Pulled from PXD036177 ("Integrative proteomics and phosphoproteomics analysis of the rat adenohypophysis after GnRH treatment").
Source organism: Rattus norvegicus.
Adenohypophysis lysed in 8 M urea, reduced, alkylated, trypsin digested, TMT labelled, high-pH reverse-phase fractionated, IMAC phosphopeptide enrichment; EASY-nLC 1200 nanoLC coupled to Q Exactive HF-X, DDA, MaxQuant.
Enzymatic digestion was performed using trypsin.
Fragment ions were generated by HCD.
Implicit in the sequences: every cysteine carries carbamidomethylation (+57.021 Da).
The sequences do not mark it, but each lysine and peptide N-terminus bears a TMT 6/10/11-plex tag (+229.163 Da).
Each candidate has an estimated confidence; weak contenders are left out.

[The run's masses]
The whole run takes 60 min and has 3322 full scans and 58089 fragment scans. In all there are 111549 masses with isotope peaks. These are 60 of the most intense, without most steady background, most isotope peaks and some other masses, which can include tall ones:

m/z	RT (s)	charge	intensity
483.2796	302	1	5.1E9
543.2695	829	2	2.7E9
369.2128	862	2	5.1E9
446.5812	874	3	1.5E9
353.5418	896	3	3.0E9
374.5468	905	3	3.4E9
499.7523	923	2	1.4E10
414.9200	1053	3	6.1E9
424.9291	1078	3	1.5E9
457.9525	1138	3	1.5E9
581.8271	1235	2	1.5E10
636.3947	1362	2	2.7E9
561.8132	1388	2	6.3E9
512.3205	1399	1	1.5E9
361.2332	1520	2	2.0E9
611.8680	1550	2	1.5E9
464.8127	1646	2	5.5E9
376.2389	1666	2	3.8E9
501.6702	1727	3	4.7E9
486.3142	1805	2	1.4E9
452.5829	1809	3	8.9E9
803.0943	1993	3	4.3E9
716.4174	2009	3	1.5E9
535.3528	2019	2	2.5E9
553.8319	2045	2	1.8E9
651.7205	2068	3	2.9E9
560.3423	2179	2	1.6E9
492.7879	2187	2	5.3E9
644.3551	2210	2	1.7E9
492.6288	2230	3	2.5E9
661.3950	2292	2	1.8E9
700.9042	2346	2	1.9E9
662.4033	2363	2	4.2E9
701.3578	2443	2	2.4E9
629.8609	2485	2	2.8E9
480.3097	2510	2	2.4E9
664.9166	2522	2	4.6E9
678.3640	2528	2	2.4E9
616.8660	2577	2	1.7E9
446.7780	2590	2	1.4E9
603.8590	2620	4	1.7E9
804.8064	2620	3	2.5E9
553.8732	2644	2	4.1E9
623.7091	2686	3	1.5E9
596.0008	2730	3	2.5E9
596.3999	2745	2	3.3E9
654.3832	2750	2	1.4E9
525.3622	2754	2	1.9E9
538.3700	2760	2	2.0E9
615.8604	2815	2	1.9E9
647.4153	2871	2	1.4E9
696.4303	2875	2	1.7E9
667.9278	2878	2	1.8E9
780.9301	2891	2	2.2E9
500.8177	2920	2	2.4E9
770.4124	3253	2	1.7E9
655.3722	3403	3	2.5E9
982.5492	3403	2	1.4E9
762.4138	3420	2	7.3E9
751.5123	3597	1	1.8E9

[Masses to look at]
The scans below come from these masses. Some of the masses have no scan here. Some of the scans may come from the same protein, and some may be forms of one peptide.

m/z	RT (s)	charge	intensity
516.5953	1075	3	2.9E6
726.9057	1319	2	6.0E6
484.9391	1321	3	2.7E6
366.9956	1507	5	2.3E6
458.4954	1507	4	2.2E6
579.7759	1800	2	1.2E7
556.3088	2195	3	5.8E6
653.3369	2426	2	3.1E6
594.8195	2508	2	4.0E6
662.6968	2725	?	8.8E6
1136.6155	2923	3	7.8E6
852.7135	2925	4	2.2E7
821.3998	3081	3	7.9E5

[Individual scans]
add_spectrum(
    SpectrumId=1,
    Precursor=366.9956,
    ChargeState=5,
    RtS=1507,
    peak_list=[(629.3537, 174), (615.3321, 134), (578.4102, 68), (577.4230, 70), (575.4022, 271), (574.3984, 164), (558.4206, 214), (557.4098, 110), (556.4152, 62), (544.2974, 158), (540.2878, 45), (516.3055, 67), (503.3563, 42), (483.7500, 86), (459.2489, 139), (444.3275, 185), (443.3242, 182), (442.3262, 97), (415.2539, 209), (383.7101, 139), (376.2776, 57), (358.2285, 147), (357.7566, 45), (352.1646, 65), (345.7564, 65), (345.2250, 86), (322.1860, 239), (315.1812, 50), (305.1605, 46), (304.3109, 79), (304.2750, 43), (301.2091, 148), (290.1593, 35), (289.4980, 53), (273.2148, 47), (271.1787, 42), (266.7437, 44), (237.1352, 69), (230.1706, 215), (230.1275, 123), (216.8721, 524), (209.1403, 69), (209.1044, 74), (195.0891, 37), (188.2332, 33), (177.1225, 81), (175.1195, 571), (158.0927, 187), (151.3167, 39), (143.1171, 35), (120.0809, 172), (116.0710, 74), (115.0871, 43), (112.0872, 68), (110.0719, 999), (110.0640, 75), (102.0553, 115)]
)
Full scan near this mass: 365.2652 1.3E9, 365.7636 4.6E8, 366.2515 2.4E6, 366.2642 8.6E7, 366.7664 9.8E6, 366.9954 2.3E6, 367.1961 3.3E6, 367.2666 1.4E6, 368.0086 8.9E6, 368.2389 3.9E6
Explained peaks: 175.12 is y1 +R, 322.19 is y2 +F, 459.25 is y3 +H, 230.13 is y3 2+, 629.35 is y5 +GI, 315.18 is y5 2+, 383.71 is y6 2+ +H, 540.29 is y9 2+ +VDV, 301.21 is b1 +A, 358.23 is b2 +G, 415.25 is b3 +G, 544.30 is b4 +E, 615.33 is b5 +A, 483.75 is b8 2+ +HVD, 158.09 is y1-NH3, 305.16 is y2-NH3, 273.21 is a1, 195.09 is int. HG, 209.10 is int. AH, 209.14 is int. HV-CO, 237.14 is int. HV, 352.16 is int. HVD, 102.06 is imm(E), 110.07 is imm(H), 112.09 is imm(R-NH3), 120.08 is imm(F), 230.17 is tag ion
Sequence: AGGEAHVDVHGIHFR
Match confidence: 0.90
Source protein: Malectin (Mlec, Q5FVQ4)

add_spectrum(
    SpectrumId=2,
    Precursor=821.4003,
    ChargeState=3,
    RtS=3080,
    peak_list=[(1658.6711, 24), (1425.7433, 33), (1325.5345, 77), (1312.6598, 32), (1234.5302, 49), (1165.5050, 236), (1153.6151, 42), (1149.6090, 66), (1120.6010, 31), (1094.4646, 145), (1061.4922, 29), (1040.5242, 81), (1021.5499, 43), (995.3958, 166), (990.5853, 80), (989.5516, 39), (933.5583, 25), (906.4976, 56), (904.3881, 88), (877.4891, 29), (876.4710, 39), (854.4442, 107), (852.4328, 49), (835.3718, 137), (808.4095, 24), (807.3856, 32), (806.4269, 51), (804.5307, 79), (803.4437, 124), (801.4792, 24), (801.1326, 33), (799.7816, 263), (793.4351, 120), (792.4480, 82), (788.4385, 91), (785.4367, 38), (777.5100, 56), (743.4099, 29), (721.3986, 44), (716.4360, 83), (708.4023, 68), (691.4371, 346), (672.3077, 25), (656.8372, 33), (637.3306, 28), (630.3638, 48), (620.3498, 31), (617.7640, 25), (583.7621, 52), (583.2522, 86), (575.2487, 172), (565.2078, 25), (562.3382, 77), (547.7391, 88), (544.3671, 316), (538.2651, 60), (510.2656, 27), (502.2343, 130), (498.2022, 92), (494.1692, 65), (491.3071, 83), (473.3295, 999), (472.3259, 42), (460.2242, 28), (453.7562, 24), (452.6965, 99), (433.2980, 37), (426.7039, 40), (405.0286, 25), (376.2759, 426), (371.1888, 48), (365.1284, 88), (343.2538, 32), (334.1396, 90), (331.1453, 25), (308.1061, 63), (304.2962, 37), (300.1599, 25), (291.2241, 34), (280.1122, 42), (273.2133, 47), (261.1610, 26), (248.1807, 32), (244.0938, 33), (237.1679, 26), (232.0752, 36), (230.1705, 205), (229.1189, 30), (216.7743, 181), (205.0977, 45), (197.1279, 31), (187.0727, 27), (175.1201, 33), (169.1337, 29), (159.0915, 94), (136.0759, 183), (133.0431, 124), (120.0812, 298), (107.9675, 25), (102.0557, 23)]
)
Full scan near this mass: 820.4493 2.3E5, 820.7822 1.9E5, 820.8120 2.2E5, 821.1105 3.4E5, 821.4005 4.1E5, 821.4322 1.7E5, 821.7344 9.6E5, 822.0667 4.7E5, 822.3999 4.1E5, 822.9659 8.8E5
Explained peaks: 376.28 is y1 +K, 473.33 is y2 +P, 237.17 is y2 2+, 544.37 is y3 +A, 691.44 is y4 +F, 933.56 is y6 +EL, 990.59 is y7 +G, 460.22 is b2 +DD, 575.25 is b3 +D, 672.31 is b4 +P, 835.37 is b5 +Y, 995.40 is b6 +C, 1094.46 is b7 +V, 1165.51 is b8 +A, 1325.53 is b9 +C, 1658.67 is b12 +FGE, 187.07 is int. GE, 205.10 is int. FG, 232.08 is int. AC, 261.16 is int. LF, 280.11 is int. CF-CO, 308.11 is int. CF, 331.15 is int. CVA, 334.14 is int. FGE, 365.13 is int. CFG, 494.17 is int. CFGE, 102.06 is imm(E), 120.08 is imm(F), 133.04 is imm(C(cam)), 136.08 is imm(Y), 230.17 is tag ion
Sequence: DDDPYCVACFGELFAPK
Match confidence: 0.99
Source protein: Four and a half LIM domains 3 (Fhl3, A0A8I6A1C9)

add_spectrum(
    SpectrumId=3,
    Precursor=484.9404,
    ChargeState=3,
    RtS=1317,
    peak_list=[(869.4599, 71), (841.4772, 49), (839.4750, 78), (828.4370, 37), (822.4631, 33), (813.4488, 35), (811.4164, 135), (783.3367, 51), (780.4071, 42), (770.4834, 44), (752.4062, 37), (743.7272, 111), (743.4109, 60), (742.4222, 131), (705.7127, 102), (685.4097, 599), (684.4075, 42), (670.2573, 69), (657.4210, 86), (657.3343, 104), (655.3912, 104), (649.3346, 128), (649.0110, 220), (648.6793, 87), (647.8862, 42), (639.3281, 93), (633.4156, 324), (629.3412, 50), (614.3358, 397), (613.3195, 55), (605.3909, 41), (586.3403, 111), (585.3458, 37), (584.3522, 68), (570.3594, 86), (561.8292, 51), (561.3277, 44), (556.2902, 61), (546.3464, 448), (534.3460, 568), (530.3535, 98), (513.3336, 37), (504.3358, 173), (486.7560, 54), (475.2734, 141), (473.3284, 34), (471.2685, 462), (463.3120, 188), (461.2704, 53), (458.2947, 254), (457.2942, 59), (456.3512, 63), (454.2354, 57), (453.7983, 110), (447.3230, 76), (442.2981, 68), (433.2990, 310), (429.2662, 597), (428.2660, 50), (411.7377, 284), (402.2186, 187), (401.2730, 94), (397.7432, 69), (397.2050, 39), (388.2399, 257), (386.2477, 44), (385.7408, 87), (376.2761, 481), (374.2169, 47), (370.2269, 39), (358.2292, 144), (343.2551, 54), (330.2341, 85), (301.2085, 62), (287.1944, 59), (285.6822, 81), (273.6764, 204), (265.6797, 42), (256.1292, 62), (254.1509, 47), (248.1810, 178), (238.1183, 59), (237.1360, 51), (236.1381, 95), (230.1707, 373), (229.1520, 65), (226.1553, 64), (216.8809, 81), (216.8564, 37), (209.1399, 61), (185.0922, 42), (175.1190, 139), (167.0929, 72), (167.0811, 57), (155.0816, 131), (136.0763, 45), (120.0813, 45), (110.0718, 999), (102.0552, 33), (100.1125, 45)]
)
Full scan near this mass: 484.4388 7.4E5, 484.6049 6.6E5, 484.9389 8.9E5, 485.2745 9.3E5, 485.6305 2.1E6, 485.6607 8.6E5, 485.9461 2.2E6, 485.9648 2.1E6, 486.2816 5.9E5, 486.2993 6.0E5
Explained peaks: 175.12 is y1 +R, 374.22 is y3 +AQ, 471.27 is y4 +P, 236.14 is y4 2+, 584.35 is y5 +L, 655.39 is y6 +A, 742.42 is y7 +S, 839.48 is y8 +P, 301.21 is b1 +A, 388.24 is b2 +S, 614.34 is b4 +PE, 869.46 is b7 +PSA, 370.23 is b2-H2O, 780.41 is b6-H2O, 457.29 is a3, 586.34 is a4, 102.06 is imm(E), 230.17 is tag ion
Sequence: ASPEPSALPAQR
Match confidence: 0.99
Source protein: Membrane-associated phosphatidylinositol transfer protein 1 (Pitpnm1, Q5U2N3)
Another precursor seems to contribute: GSTPLHVASK [z=3] - 376.28 is y1, 463.31 is y2, 475.27 is b3, 534.35 is y3, 633.42 is y4, 685.41 is b5, 822.46 is b6

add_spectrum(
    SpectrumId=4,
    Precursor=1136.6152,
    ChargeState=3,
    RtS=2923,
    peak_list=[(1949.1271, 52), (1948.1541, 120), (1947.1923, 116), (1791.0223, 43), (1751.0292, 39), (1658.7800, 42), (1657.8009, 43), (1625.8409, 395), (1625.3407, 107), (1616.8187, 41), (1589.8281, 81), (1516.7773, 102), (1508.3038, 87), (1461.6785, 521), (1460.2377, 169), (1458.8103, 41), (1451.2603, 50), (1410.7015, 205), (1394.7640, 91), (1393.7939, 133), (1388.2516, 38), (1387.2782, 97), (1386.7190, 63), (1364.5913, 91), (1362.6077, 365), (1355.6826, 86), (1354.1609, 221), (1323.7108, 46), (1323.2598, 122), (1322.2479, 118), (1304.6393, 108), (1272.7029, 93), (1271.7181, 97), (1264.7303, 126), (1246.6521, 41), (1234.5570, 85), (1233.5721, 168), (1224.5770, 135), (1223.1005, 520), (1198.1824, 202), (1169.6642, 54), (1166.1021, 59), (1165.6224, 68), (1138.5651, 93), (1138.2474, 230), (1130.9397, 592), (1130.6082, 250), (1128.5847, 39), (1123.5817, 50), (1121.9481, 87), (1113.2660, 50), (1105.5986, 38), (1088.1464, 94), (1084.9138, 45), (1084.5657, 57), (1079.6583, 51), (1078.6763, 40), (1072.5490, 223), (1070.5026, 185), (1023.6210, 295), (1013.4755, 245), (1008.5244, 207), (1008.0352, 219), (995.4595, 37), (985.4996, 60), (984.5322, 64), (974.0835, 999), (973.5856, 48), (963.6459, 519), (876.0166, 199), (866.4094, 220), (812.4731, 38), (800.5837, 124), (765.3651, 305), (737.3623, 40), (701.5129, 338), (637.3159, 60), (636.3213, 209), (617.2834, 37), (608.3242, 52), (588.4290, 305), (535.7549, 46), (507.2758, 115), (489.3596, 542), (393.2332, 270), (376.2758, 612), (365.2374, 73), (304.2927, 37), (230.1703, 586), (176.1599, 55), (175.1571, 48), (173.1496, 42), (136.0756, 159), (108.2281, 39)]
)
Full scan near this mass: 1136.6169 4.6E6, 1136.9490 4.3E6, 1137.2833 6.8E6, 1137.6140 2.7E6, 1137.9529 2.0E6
Explained peaks: 376.28 is y1 +K, 489.36 is y2 +L, 588.43 is y3 +V, 701.51 is y4 +L, 800.58 is y5 +V, 963.65 is y6 +Y, 1078.68 is y7 +D, 1264.73 is y9 +EG, 1393.79 is y10 +E, 1751.03 is y11 +K, 876.02 is y11 2+, 1947.19 is y13 +PV, 974.08 is y13 2+, 1023.62 is y14 2+ +V, 1088.15 is y15 2+ +E, 1169.66 is y16 2+ +Y, 1198.18 is y17 2+ +G, 1271.72 is y18 2+ +F, 1322.25 is y19 2+ +T, 1451.26 is y21 2+ +EE, 1508.30 is y22 2+ +N, 393.23 is b1 +Y, 507.28 is b2 +N, 636.32 is b3 +E, 765.37 is b4 +E, 866.41 is b5 +T, 1013.48 is b6 +F, 1070.50 is b7 +G, 1233.57 is b8 +Y, 1362.61 is b9 +E, 1461.68 is b10 +V, 1657.80 is b12 +PV, 1008.04 is b13 2+ +K, 1072.55 is b14 2+ +E, 1223.10 is b17 2+ +EGD, 1304.64 is b18 2+ +Y, 1354.16 is b19 2+ +V, 1410.70 is b20 2+ +L, 1460.24 is b21 2+ +V, 1516.78 is b22 2+ +L, 995.46 is b6-H2O, 365.24 is a1, 608.32 is a3, 1130.61 is prec-H2O 3+, 1130.94 is prec-NH3 3+, 812.47 is int. PVKEE, 136.08 is imm(Y), 230.17 is tag ion
Sequence: YNEETFGYEVPVKEEGDYVLVLK
Match confidence: 0.99
Source protein: Malectin (Mlec, Q5FVQ4)

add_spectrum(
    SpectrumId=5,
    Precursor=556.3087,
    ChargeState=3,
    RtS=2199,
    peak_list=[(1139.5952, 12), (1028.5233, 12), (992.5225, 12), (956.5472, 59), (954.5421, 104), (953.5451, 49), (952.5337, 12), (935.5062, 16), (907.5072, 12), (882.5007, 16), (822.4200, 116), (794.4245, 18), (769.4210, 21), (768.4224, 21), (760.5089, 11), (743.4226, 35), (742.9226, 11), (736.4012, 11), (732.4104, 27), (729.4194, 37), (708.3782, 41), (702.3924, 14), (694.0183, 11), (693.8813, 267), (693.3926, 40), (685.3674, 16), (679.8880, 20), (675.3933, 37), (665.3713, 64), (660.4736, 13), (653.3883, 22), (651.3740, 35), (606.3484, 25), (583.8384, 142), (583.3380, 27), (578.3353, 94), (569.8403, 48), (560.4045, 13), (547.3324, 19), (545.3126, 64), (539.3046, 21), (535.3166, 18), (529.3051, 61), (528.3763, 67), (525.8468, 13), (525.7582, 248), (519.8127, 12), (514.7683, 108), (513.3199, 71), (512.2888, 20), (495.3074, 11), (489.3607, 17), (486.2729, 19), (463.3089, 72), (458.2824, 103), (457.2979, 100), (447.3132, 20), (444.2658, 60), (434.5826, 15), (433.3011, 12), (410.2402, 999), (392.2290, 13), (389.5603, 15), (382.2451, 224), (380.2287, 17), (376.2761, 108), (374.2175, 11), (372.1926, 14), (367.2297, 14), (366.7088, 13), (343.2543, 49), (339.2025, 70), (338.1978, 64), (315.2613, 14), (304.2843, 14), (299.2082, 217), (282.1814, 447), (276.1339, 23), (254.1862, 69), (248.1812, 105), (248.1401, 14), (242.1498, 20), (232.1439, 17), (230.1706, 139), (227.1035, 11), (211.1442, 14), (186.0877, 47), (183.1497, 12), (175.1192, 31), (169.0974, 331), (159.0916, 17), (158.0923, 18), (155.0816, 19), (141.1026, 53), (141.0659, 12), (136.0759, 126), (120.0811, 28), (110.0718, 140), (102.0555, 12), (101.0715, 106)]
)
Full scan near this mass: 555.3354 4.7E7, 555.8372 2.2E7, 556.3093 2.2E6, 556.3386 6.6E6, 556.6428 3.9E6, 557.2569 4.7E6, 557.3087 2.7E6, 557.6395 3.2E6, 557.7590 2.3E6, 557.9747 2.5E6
Explained peaks: -
Sequence: none found

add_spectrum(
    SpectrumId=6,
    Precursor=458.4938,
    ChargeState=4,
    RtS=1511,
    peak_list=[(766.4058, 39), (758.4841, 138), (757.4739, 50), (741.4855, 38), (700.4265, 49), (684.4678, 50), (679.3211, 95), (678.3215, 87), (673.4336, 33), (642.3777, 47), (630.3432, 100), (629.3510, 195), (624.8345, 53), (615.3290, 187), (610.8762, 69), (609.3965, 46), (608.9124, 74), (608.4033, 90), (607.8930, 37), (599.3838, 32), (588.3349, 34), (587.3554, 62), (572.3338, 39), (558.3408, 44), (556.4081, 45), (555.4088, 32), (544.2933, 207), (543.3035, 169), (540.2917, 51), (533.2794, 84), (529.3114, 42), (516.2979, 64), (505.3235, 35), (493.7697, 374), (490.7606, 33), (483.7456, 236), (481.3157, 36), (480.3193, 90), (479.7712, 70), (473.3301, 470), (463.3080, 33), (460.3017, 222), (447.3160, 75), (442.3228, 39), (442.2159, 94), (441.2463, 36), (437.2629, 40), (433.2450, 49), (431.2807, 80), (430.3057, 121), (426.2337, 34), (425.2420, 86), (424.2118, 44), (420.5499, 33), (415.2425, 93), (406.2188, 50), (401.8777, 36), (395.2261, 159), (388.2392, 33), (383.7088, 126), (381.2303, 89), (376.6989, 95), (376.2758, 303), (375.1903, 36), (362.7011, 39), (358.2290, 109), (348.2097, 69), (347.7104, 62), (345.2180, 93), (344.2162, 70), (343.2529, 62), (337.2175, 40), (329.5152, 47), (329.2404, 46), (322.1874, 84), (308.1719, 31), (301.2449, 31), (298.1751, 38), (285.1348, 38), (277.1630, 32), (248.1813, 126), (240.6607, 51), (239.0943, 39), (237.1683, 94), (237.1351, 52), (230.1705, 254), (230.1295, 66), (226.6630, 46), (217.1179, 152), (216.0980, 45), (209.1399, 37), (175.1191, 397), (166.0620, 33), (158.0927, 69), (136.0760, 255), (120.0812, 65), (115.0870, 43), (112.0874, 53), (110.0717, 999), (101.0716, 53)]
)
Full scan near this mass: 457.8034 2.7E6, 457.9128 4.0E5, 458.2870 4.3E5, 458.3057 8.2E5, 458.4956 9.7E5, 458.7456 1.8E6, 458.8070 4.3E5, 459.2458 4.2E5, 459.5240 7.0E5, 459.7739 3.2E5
The same neutral mass as scan 1, at another charge and at about the same time. The peaks in common include that scan's b5, b8 2+, y1, y2, y3 2+, y5, y6 2+ and y9 2+.
Explained peaks: 175.12 is y1 +R, 322.19 is y2 +F, 230.13 is y3 2+ +H, 572.33 is y4 +I, 629.35 is y5 +G, 766.41 is y6 +H, 383.71 is y6 2+, 433.25 is y7 2+ +V, 490.76 is y8 2+ +D, 540.29 is y9 2+ +V, 406.22 is y10 3+ +H, 358.23 is b2 +AG, 544.29 is b4 +GE, 615.33 is b5 +A, 376.70 is b6 2+ +H, 426.23 is b7 2+ +V, 483.75 is b8 2+ +D, 533.28 is b9 2+ +V, 420.55 is b11 3+ +HG, 158.09 is y1-NH3, 442.22 is y3-NH3, 375.19 is y6-NH3 2+, 516.30 is a4, 308.17 is int. AHV, 110.07 is imm(H), 112.09 is imm(R-NH3), 120.08 is imm(F), 230.17 is tag ion
Sequence: AGGEAHVDVHGIHFR
Match confidence: 0.99
Source protein: Malectin (Mlec, Q5FVQ4)

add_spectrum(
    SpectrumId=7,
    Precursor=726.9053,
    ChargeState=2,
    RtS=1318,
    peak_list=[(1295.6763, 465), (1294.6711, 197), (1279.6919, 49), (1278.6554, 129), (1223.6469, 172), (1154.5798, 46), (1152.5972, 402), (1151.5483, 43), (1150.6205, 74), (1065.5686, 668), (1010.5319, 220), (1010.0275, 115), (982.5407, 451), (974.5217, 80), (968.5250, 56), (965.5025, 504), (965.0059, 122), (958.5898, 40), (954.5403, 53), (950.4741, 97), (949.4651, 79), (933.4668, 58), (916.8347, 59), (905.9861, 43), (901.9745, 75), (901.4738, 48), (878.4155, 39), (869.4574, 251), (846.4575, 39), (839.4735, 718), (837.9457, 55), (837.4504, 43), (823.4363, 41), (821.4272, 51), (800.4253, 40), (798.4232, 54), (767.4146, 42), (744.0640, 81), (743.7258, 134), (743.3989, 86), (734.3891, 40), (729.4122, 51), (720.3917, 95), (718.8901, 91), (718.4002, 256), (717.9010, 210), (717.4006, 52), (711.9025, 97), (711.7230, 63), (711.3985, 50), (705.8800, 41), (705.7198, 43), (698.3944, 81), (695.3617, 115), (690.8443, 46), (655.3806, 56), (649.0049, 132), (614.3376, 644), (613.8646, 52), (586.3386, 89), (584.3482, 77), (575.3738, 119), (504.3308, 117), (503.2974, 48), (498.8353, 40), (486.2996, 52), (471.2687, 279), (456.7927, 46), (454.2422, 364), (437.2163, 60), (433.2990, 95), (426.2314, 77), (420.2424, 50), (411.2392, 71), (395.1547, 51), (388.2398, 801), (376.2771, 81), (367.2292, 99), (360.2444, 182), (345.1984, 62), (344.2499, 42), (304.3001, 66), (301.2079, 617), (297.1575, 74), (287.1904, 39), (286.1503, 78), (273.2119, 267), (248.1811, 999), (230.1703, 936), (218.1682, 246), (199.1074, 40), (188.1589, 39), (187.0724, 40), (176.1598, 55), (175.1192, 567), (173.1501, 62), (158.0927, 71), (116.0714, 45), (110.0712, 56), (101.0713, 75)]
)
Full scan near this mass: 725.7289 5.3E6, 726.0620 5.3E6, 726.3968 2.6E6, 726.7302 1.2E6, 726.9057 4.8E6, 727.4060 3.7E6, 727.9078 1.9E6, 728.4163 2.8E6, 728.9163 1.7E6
The same neutral mass as scan 3, in a different charge state and at about the same time. Recurring here: that scan's b2, b4, b7, y1, y4, y5, y6 and y8.
Explained peaks: 175.12 is y1 +R, 471.27 is y4 +PAQ, 584.35 is y5 +L, 655.38 is y6 +A, 839.47 is y8 +PS, 420.24 is y8 2+, 968.53 is y9 +E, 1065.57 is y10 +P, 1152.60 is y11 +S, 301.21 is b1 +A, 388.24 is b2 +S, 614.34 is b4 +PE, 711.40 is b5 +P, 798.42 is b6 +S, 869.46 is b7 +A, 982.54 is b8 +L, 1150.62 is b10 +PA, 158.09 is y1-NH3, 286.15 is y2-NH3, 454.24 is y4-NH3, 411.24 is y8-H2O 2+, 273.21 is a1, 360.24 is a2, 586.34 is a4, 954.54 is a8, 717.90 is prec-H2O 2+, 718.40 is prec-NH3 2+, 297.16 is int. PAQ, 101.07 is imm(Q), 230.17 is tag ion
Sequence: ASPEPSALPAQR
Match confidence: 0.99
Source protein: Membrane-associated phosphatidylinositol transfer protein 1 (Pitpnm1, Q5U2N3)

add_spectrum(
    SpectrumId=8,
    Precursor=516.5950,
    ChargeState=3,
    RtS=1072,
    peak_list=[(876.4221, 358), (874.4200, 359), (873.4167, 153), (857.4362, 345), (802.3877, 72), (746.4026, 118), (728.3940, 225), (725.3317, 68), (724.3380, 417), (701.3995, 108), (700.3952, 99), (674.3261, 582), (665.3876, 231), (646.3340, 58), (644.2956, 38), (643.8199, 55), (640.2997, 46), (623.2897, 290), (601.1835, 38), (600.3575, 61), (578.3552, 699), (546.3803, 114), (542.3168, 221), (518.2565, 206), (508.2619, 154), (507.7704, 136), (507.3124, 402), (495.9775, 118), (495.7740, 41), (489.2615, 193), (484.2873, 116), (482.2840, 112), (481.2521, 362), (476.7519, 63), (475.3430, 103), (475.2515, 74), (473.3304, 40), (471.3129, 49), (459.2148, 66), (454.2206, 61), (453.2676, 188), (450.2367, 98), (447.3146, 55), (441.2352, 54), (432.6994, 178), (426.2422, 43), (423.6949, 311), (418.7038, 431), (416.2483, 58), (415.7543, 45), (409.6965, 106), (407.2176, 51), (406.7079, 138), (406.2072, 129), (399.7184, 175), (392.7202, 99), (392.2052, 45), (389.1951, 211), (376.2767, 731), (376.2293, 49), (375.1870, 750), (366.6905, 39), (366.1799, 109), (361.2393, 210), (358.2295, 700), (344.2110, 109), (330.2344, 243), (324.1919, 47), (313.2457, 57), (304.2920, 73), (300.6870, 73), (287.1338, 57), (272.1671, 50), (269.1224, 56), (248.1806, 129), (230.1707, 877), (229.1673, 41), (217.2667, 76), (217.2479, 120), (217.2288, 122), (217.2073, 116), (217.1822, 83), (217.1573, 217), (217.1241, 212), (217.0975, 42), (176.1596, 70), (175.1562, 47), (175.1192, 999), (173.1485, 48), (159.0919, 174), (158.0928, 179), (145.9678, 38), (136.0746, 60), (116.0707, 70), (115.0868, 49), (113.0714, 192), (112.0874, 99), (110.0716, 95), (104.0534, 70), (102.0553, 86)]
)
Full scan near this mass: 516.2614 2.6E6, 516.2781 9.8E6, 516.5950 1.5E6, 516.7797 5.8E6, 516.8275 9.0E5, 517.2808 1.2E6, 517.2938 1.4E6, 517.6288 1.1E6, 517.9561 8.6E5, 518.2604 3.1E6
Explained peaks: -
Sequence: no reliable match

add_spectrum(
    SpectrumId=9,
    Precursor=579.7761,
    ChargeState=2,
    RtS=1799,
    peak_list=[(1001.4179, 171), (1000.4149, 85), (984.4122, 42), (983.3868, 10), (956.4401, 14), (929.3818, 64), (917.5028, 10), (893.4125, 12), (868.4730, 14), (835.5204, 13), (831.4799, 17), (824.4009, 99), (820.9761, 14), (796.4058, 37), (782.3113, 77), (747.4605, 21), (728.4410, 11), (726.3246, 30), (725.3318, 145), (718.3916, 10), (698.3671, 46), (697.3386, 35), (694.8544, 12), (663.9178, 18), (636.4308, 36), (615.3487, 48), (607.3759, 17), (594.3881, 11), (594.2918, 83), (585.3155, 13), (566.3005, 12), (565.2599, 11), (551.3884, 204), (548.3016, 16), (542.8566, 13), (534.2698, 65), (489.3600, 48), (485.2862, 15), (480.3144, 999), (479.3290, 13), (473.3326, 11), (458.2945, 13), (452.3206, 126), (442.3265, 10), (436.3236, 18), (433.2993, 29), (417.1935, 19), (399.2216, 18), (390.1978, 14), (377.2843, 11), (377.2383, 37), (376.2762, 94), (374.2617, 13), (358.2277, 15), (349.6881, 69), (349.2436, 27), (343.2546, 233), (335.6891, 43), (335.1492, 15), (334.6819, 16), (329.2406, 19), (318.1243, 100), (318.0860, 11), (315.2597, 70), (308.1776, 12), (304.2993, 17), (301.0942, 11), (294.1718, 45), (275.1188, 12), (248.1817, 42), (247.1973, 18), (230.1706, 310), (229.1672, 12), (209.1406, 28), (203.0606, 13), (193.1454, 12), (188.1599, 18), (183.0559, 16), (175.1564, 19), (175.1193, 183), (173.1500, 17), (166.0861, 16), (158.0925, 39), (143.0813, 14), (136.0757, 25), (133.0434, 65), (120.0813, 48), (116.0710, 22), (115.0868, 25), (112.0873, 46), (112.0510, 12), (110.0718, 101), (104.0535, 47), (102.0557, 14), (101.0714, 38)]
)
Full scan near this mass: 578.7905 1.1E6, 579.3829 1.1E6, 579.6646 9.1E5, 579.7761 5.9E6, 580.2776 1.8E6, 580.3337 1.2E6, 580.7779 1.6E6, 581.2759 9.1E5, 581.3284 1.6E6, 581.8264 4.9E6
Explained peaks: 175.12 is y1 +R, 335.15 is y2 +C, 565.26 is y4 +MV, 782.31 is y6 +GC, 377.24 is b1 +F, 594.29 is b3 +GC, 725.33 is b4 +M, 824.40 is b5 +V, 158.09 is y1-NH3, 318.12 is y2-NH3, 417.19 is y3-NH3, 349.24 is a1, 566.30 is a3, 697.34 is a4, 796.41 is a5, 104.05 is imm(M), 112.09 is imm(R-NH3), 120.08 is imm(F), 133.04 is imm(C(cam)), 230.17 is tag ion
Sequence: FGCMVCR
Match confidence: 0.99
Source protein: Prostamide/prostaglandin F synthase (Prxl2b, D3ZVR7)

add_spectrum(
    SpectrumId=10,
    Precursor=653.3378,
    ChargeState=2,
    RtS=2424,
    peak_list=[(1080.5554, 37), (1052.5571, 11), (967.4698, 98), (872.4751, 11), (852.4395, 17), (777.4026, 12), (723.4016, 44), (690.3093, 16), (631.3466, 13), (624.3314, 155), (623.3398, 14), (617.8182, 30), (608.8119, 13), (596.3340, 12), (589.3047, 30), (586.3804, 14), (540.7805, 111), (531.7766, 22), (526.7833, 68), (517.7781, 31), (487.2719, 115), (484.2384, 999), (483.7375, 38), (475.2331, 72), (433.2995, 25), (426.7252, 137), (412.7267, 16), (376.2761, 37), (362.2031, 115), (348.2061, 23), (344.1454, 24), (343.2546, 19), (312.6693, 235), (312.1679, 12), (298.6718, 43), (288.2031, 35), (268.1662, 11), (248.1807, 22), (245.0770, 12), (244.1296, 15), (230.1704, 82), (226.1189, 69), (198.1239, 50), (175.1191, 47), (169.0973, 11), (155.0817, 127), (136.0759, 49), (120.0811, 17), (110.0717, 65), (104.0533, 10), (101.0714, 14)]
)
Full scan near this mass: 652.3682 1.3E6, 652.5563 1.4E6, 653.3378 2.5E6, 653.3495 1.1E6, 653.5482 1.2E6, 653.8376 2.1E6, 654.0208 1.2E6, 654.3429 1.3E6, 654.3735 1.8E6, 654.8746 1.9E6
Explained peaks: -
Sequence: not identified

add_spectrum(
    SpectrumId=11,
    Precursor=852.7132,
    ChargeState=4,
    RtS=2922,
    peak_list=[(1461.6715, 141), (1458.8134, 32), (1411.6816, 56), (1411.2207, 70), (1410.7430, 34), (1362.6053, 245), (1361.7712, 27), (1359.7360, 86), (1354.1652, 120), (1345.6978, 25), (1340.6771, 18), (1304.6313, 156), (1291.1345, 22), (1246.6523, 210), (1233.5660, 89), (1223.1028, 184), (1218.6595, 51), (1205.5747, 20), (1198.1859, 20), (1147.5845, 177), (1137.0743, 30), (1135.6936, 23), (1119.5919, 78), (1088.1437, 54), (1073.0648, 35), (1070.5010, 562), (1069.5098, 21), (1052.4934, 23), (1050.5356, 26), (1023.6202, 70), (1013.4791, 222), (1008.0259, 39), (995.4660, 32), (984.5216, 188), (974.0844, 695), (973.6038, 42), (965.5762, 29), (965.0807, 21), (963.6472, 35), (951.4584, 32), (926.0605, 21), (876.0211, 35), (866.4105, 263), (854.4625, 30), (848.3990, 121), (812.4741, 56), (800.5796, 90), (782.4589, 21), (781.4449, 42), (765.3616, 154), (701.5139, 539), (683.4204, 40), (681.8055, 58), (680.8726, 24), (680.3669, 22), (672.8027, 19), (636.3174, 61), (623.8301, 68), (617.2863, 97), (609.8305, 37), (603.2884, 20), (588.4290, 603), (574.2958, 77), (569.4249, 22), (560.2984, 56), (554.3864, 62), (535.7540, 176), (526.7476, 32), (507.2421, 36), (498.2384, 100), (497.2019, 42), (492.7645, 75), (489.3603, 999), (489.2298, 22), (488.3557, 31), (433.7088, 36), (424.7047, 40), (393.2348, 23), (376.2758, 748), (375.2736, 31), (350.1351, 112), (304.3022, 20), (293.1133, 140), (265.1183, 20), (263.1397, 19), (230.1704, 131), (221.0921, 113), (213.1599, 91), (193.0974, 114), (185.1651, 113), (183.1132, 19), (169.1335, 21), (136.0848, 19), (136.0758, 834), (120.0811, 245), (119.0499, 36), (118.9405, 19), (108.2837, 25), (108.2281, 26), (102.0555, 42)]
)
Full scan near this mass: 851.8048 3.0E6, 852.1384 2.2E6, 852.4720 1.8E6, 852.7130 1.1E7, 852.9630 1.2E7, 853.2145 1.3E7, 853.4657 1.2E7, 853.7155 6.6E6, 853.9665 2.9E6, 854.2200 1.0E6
Same neutral mass as scan 4, at another charge and at about the same time. The peaks in common include scan 4's y4, y5, y6, y11 2+, y13 2+, y14 2+, y15 2+ and y17 2+.
Explained peaks: 376.28 is y1 +K, 489.36 is y2 +L, 588.43 is y3 +V, 701.51 is y4 +L, 800.58 is y5 +V, 963.65 is y6 +Y, 1135.69 is y8 +GD, 876.02 is y11 2+ +KEE, 974.08 is y13 2+ +PV, 1023.62 is y14 2+ +V, 1088.14 is y15 2+ +E, 1198.19 is y17 2+ +GY, 393.23 is b1 +Y, 636.32 is b3 +NE, 765.36 is b4 +E, 866.41 is b5 +T, 1013.48 is b6 +F, 1070.50 is b7 +G, 1233.57 is b8 +Y, 1362.61 is b9 +E, 1461.67 is b10 +V, 1008.03 is b13 2+ +PVK, 1137.07 is b15 2+ +EE, 1223.10 is b17 2+ +GD, 1304.63 is b18 2+ +Y, 1354.17 is b19 2+ +V, 965.08 is y13-H2O 2+, 965.58 is y13-NH3 2+, 848.40 is b5-H2O, 995.47 is b6-H2O, 1052.49 is b7-H2O, 1205.57 is a8, 185.17 is int. VL-CO, 193.10 is int. GY-CO, 213.16 is int. VL, 221.09 is int. GY, 263.14 is int. YV, 265.12 is int. YE-CO, 293.11 is int. YE, 350.14 is int. GYE, 497.20 is int. FGYE, 554.39 is int. PVK, 812.47 is int. PVKEE, 102.06 is imm(E), 120.08 is imm(F), 136.08 is imm(Y), 230.17 is tag ion
Sequence: YNEETFGYEVPVKEEGDYVLVLK
Match confidence: 0.99
Source protein: Malectin (Mlec, Q5FVQ4)

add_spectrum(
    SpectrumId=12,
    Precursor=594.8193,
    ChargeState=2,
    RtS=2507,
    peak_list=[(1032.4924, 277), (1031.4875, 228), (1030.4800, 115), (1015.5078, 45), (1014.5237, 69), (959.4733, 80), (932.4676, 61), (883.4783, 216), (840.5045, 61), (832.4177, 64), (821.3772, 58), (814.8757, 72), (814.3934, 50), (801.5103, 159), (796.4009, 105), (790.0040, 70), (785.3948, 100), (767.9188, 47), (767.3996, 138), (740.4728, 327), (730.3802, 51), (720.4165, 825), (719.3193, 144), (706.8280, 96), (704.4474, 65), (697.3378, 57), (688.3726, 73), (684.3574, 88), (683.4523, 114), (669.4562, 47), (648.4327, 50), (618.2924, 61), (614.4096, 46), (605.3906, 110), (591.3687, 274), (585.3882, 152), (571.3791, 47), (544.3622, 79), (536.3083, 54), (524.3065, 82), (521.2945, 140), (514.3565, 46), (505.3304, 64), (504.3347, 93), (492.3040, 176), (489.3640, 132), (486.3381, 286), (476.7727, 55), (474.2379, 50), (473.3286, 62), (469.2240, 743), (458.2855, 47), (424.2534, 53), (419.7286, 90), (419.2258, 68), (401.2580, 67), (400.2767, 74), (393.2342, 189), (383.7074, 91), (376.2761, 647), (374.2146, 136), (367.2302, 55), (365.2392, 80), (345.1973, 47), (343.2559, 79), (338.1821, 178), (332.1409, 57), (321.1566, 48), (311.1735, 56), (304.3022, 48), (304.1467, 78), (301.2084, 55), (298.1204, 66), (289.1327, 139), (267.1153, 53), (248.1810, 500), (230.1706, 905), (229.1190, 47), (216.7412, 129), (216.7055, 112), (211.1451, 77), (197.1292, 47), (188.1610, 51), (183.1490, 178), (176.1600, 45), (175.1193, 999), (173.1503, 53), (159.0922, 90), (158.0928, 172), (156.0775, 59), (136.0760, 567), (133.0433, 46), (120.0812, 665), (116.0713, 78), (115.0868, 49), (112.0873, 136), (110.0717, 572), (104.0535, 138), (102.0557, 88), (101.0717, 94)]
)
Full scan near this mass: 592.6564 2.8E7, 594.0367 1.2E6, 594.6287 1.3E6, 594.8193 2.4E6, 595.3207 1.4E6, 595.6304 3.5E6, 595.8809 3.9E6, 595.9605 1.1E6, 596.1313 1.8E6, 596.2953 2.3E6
Explained peaks: 175.12 is y1 +R, 469.22 is y3 +YM, 697.34 is y5 +LD, 796.40 is y6 +V, 393.23 is b1 +Y, 492.30 is b2 +V, 605.39 is b3 +L, 720.42 is b4 +D, 883.48 is b5 +Y, 1014.52 is b6 +M, 158.09 is y1-NH3, 289.13 is y2-NH3, 365.24 is a1, 104.05 is imm(M), 112.09 is imm(R-NH3), 136.08 is imm(Y), 230.17 is tag ion
Sequence: YVLDYMR
Match confidence: 0.99
Source protein: a variant or close relative of Potassium channel tetramerization domain containing 12 (Kctd12, A0A8I5Y7I2)

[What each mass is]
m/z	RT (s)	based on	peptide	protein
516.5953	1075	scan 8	no label	-
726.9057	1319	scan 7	ASPEPSALPAQR	Pitpnm1
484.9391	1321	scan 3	ASPEPSALPAQR	Pitpnm1
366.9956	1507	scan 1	AGGEAHVDVHGIHFR	Mlec
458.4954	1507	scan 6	AGGEAHVDVHGIHFR	Mlec
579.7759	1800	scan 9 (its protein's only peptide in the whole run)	FGCMVCR	Prxl2b (rests on one peptide)
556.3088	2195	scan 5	no label	-
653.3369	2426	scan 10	no label	-
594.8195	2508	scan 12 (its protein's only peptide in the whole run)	YVLDYMR	a variant or close relative of Kctd12 (rests on one peptide)
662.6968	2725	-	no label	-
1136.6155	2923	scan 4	YNEETFGYEVPVKEEGDYVLVLK	Mlec
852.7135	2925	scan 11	YNEETFGYEVPVKEEGDYVLVLK	Mlec
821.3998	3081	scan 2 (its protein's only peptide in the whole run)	DDDPYCVACFGELFAPK	Fhl3 (rests on one peptide)

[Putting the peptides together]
- Scans 1, 4, 6 and 11: 2 peptides of Malectin (Mlec, Q5FVQ4). These scans cover residues 53-67 and 103-125 of its 291 residues.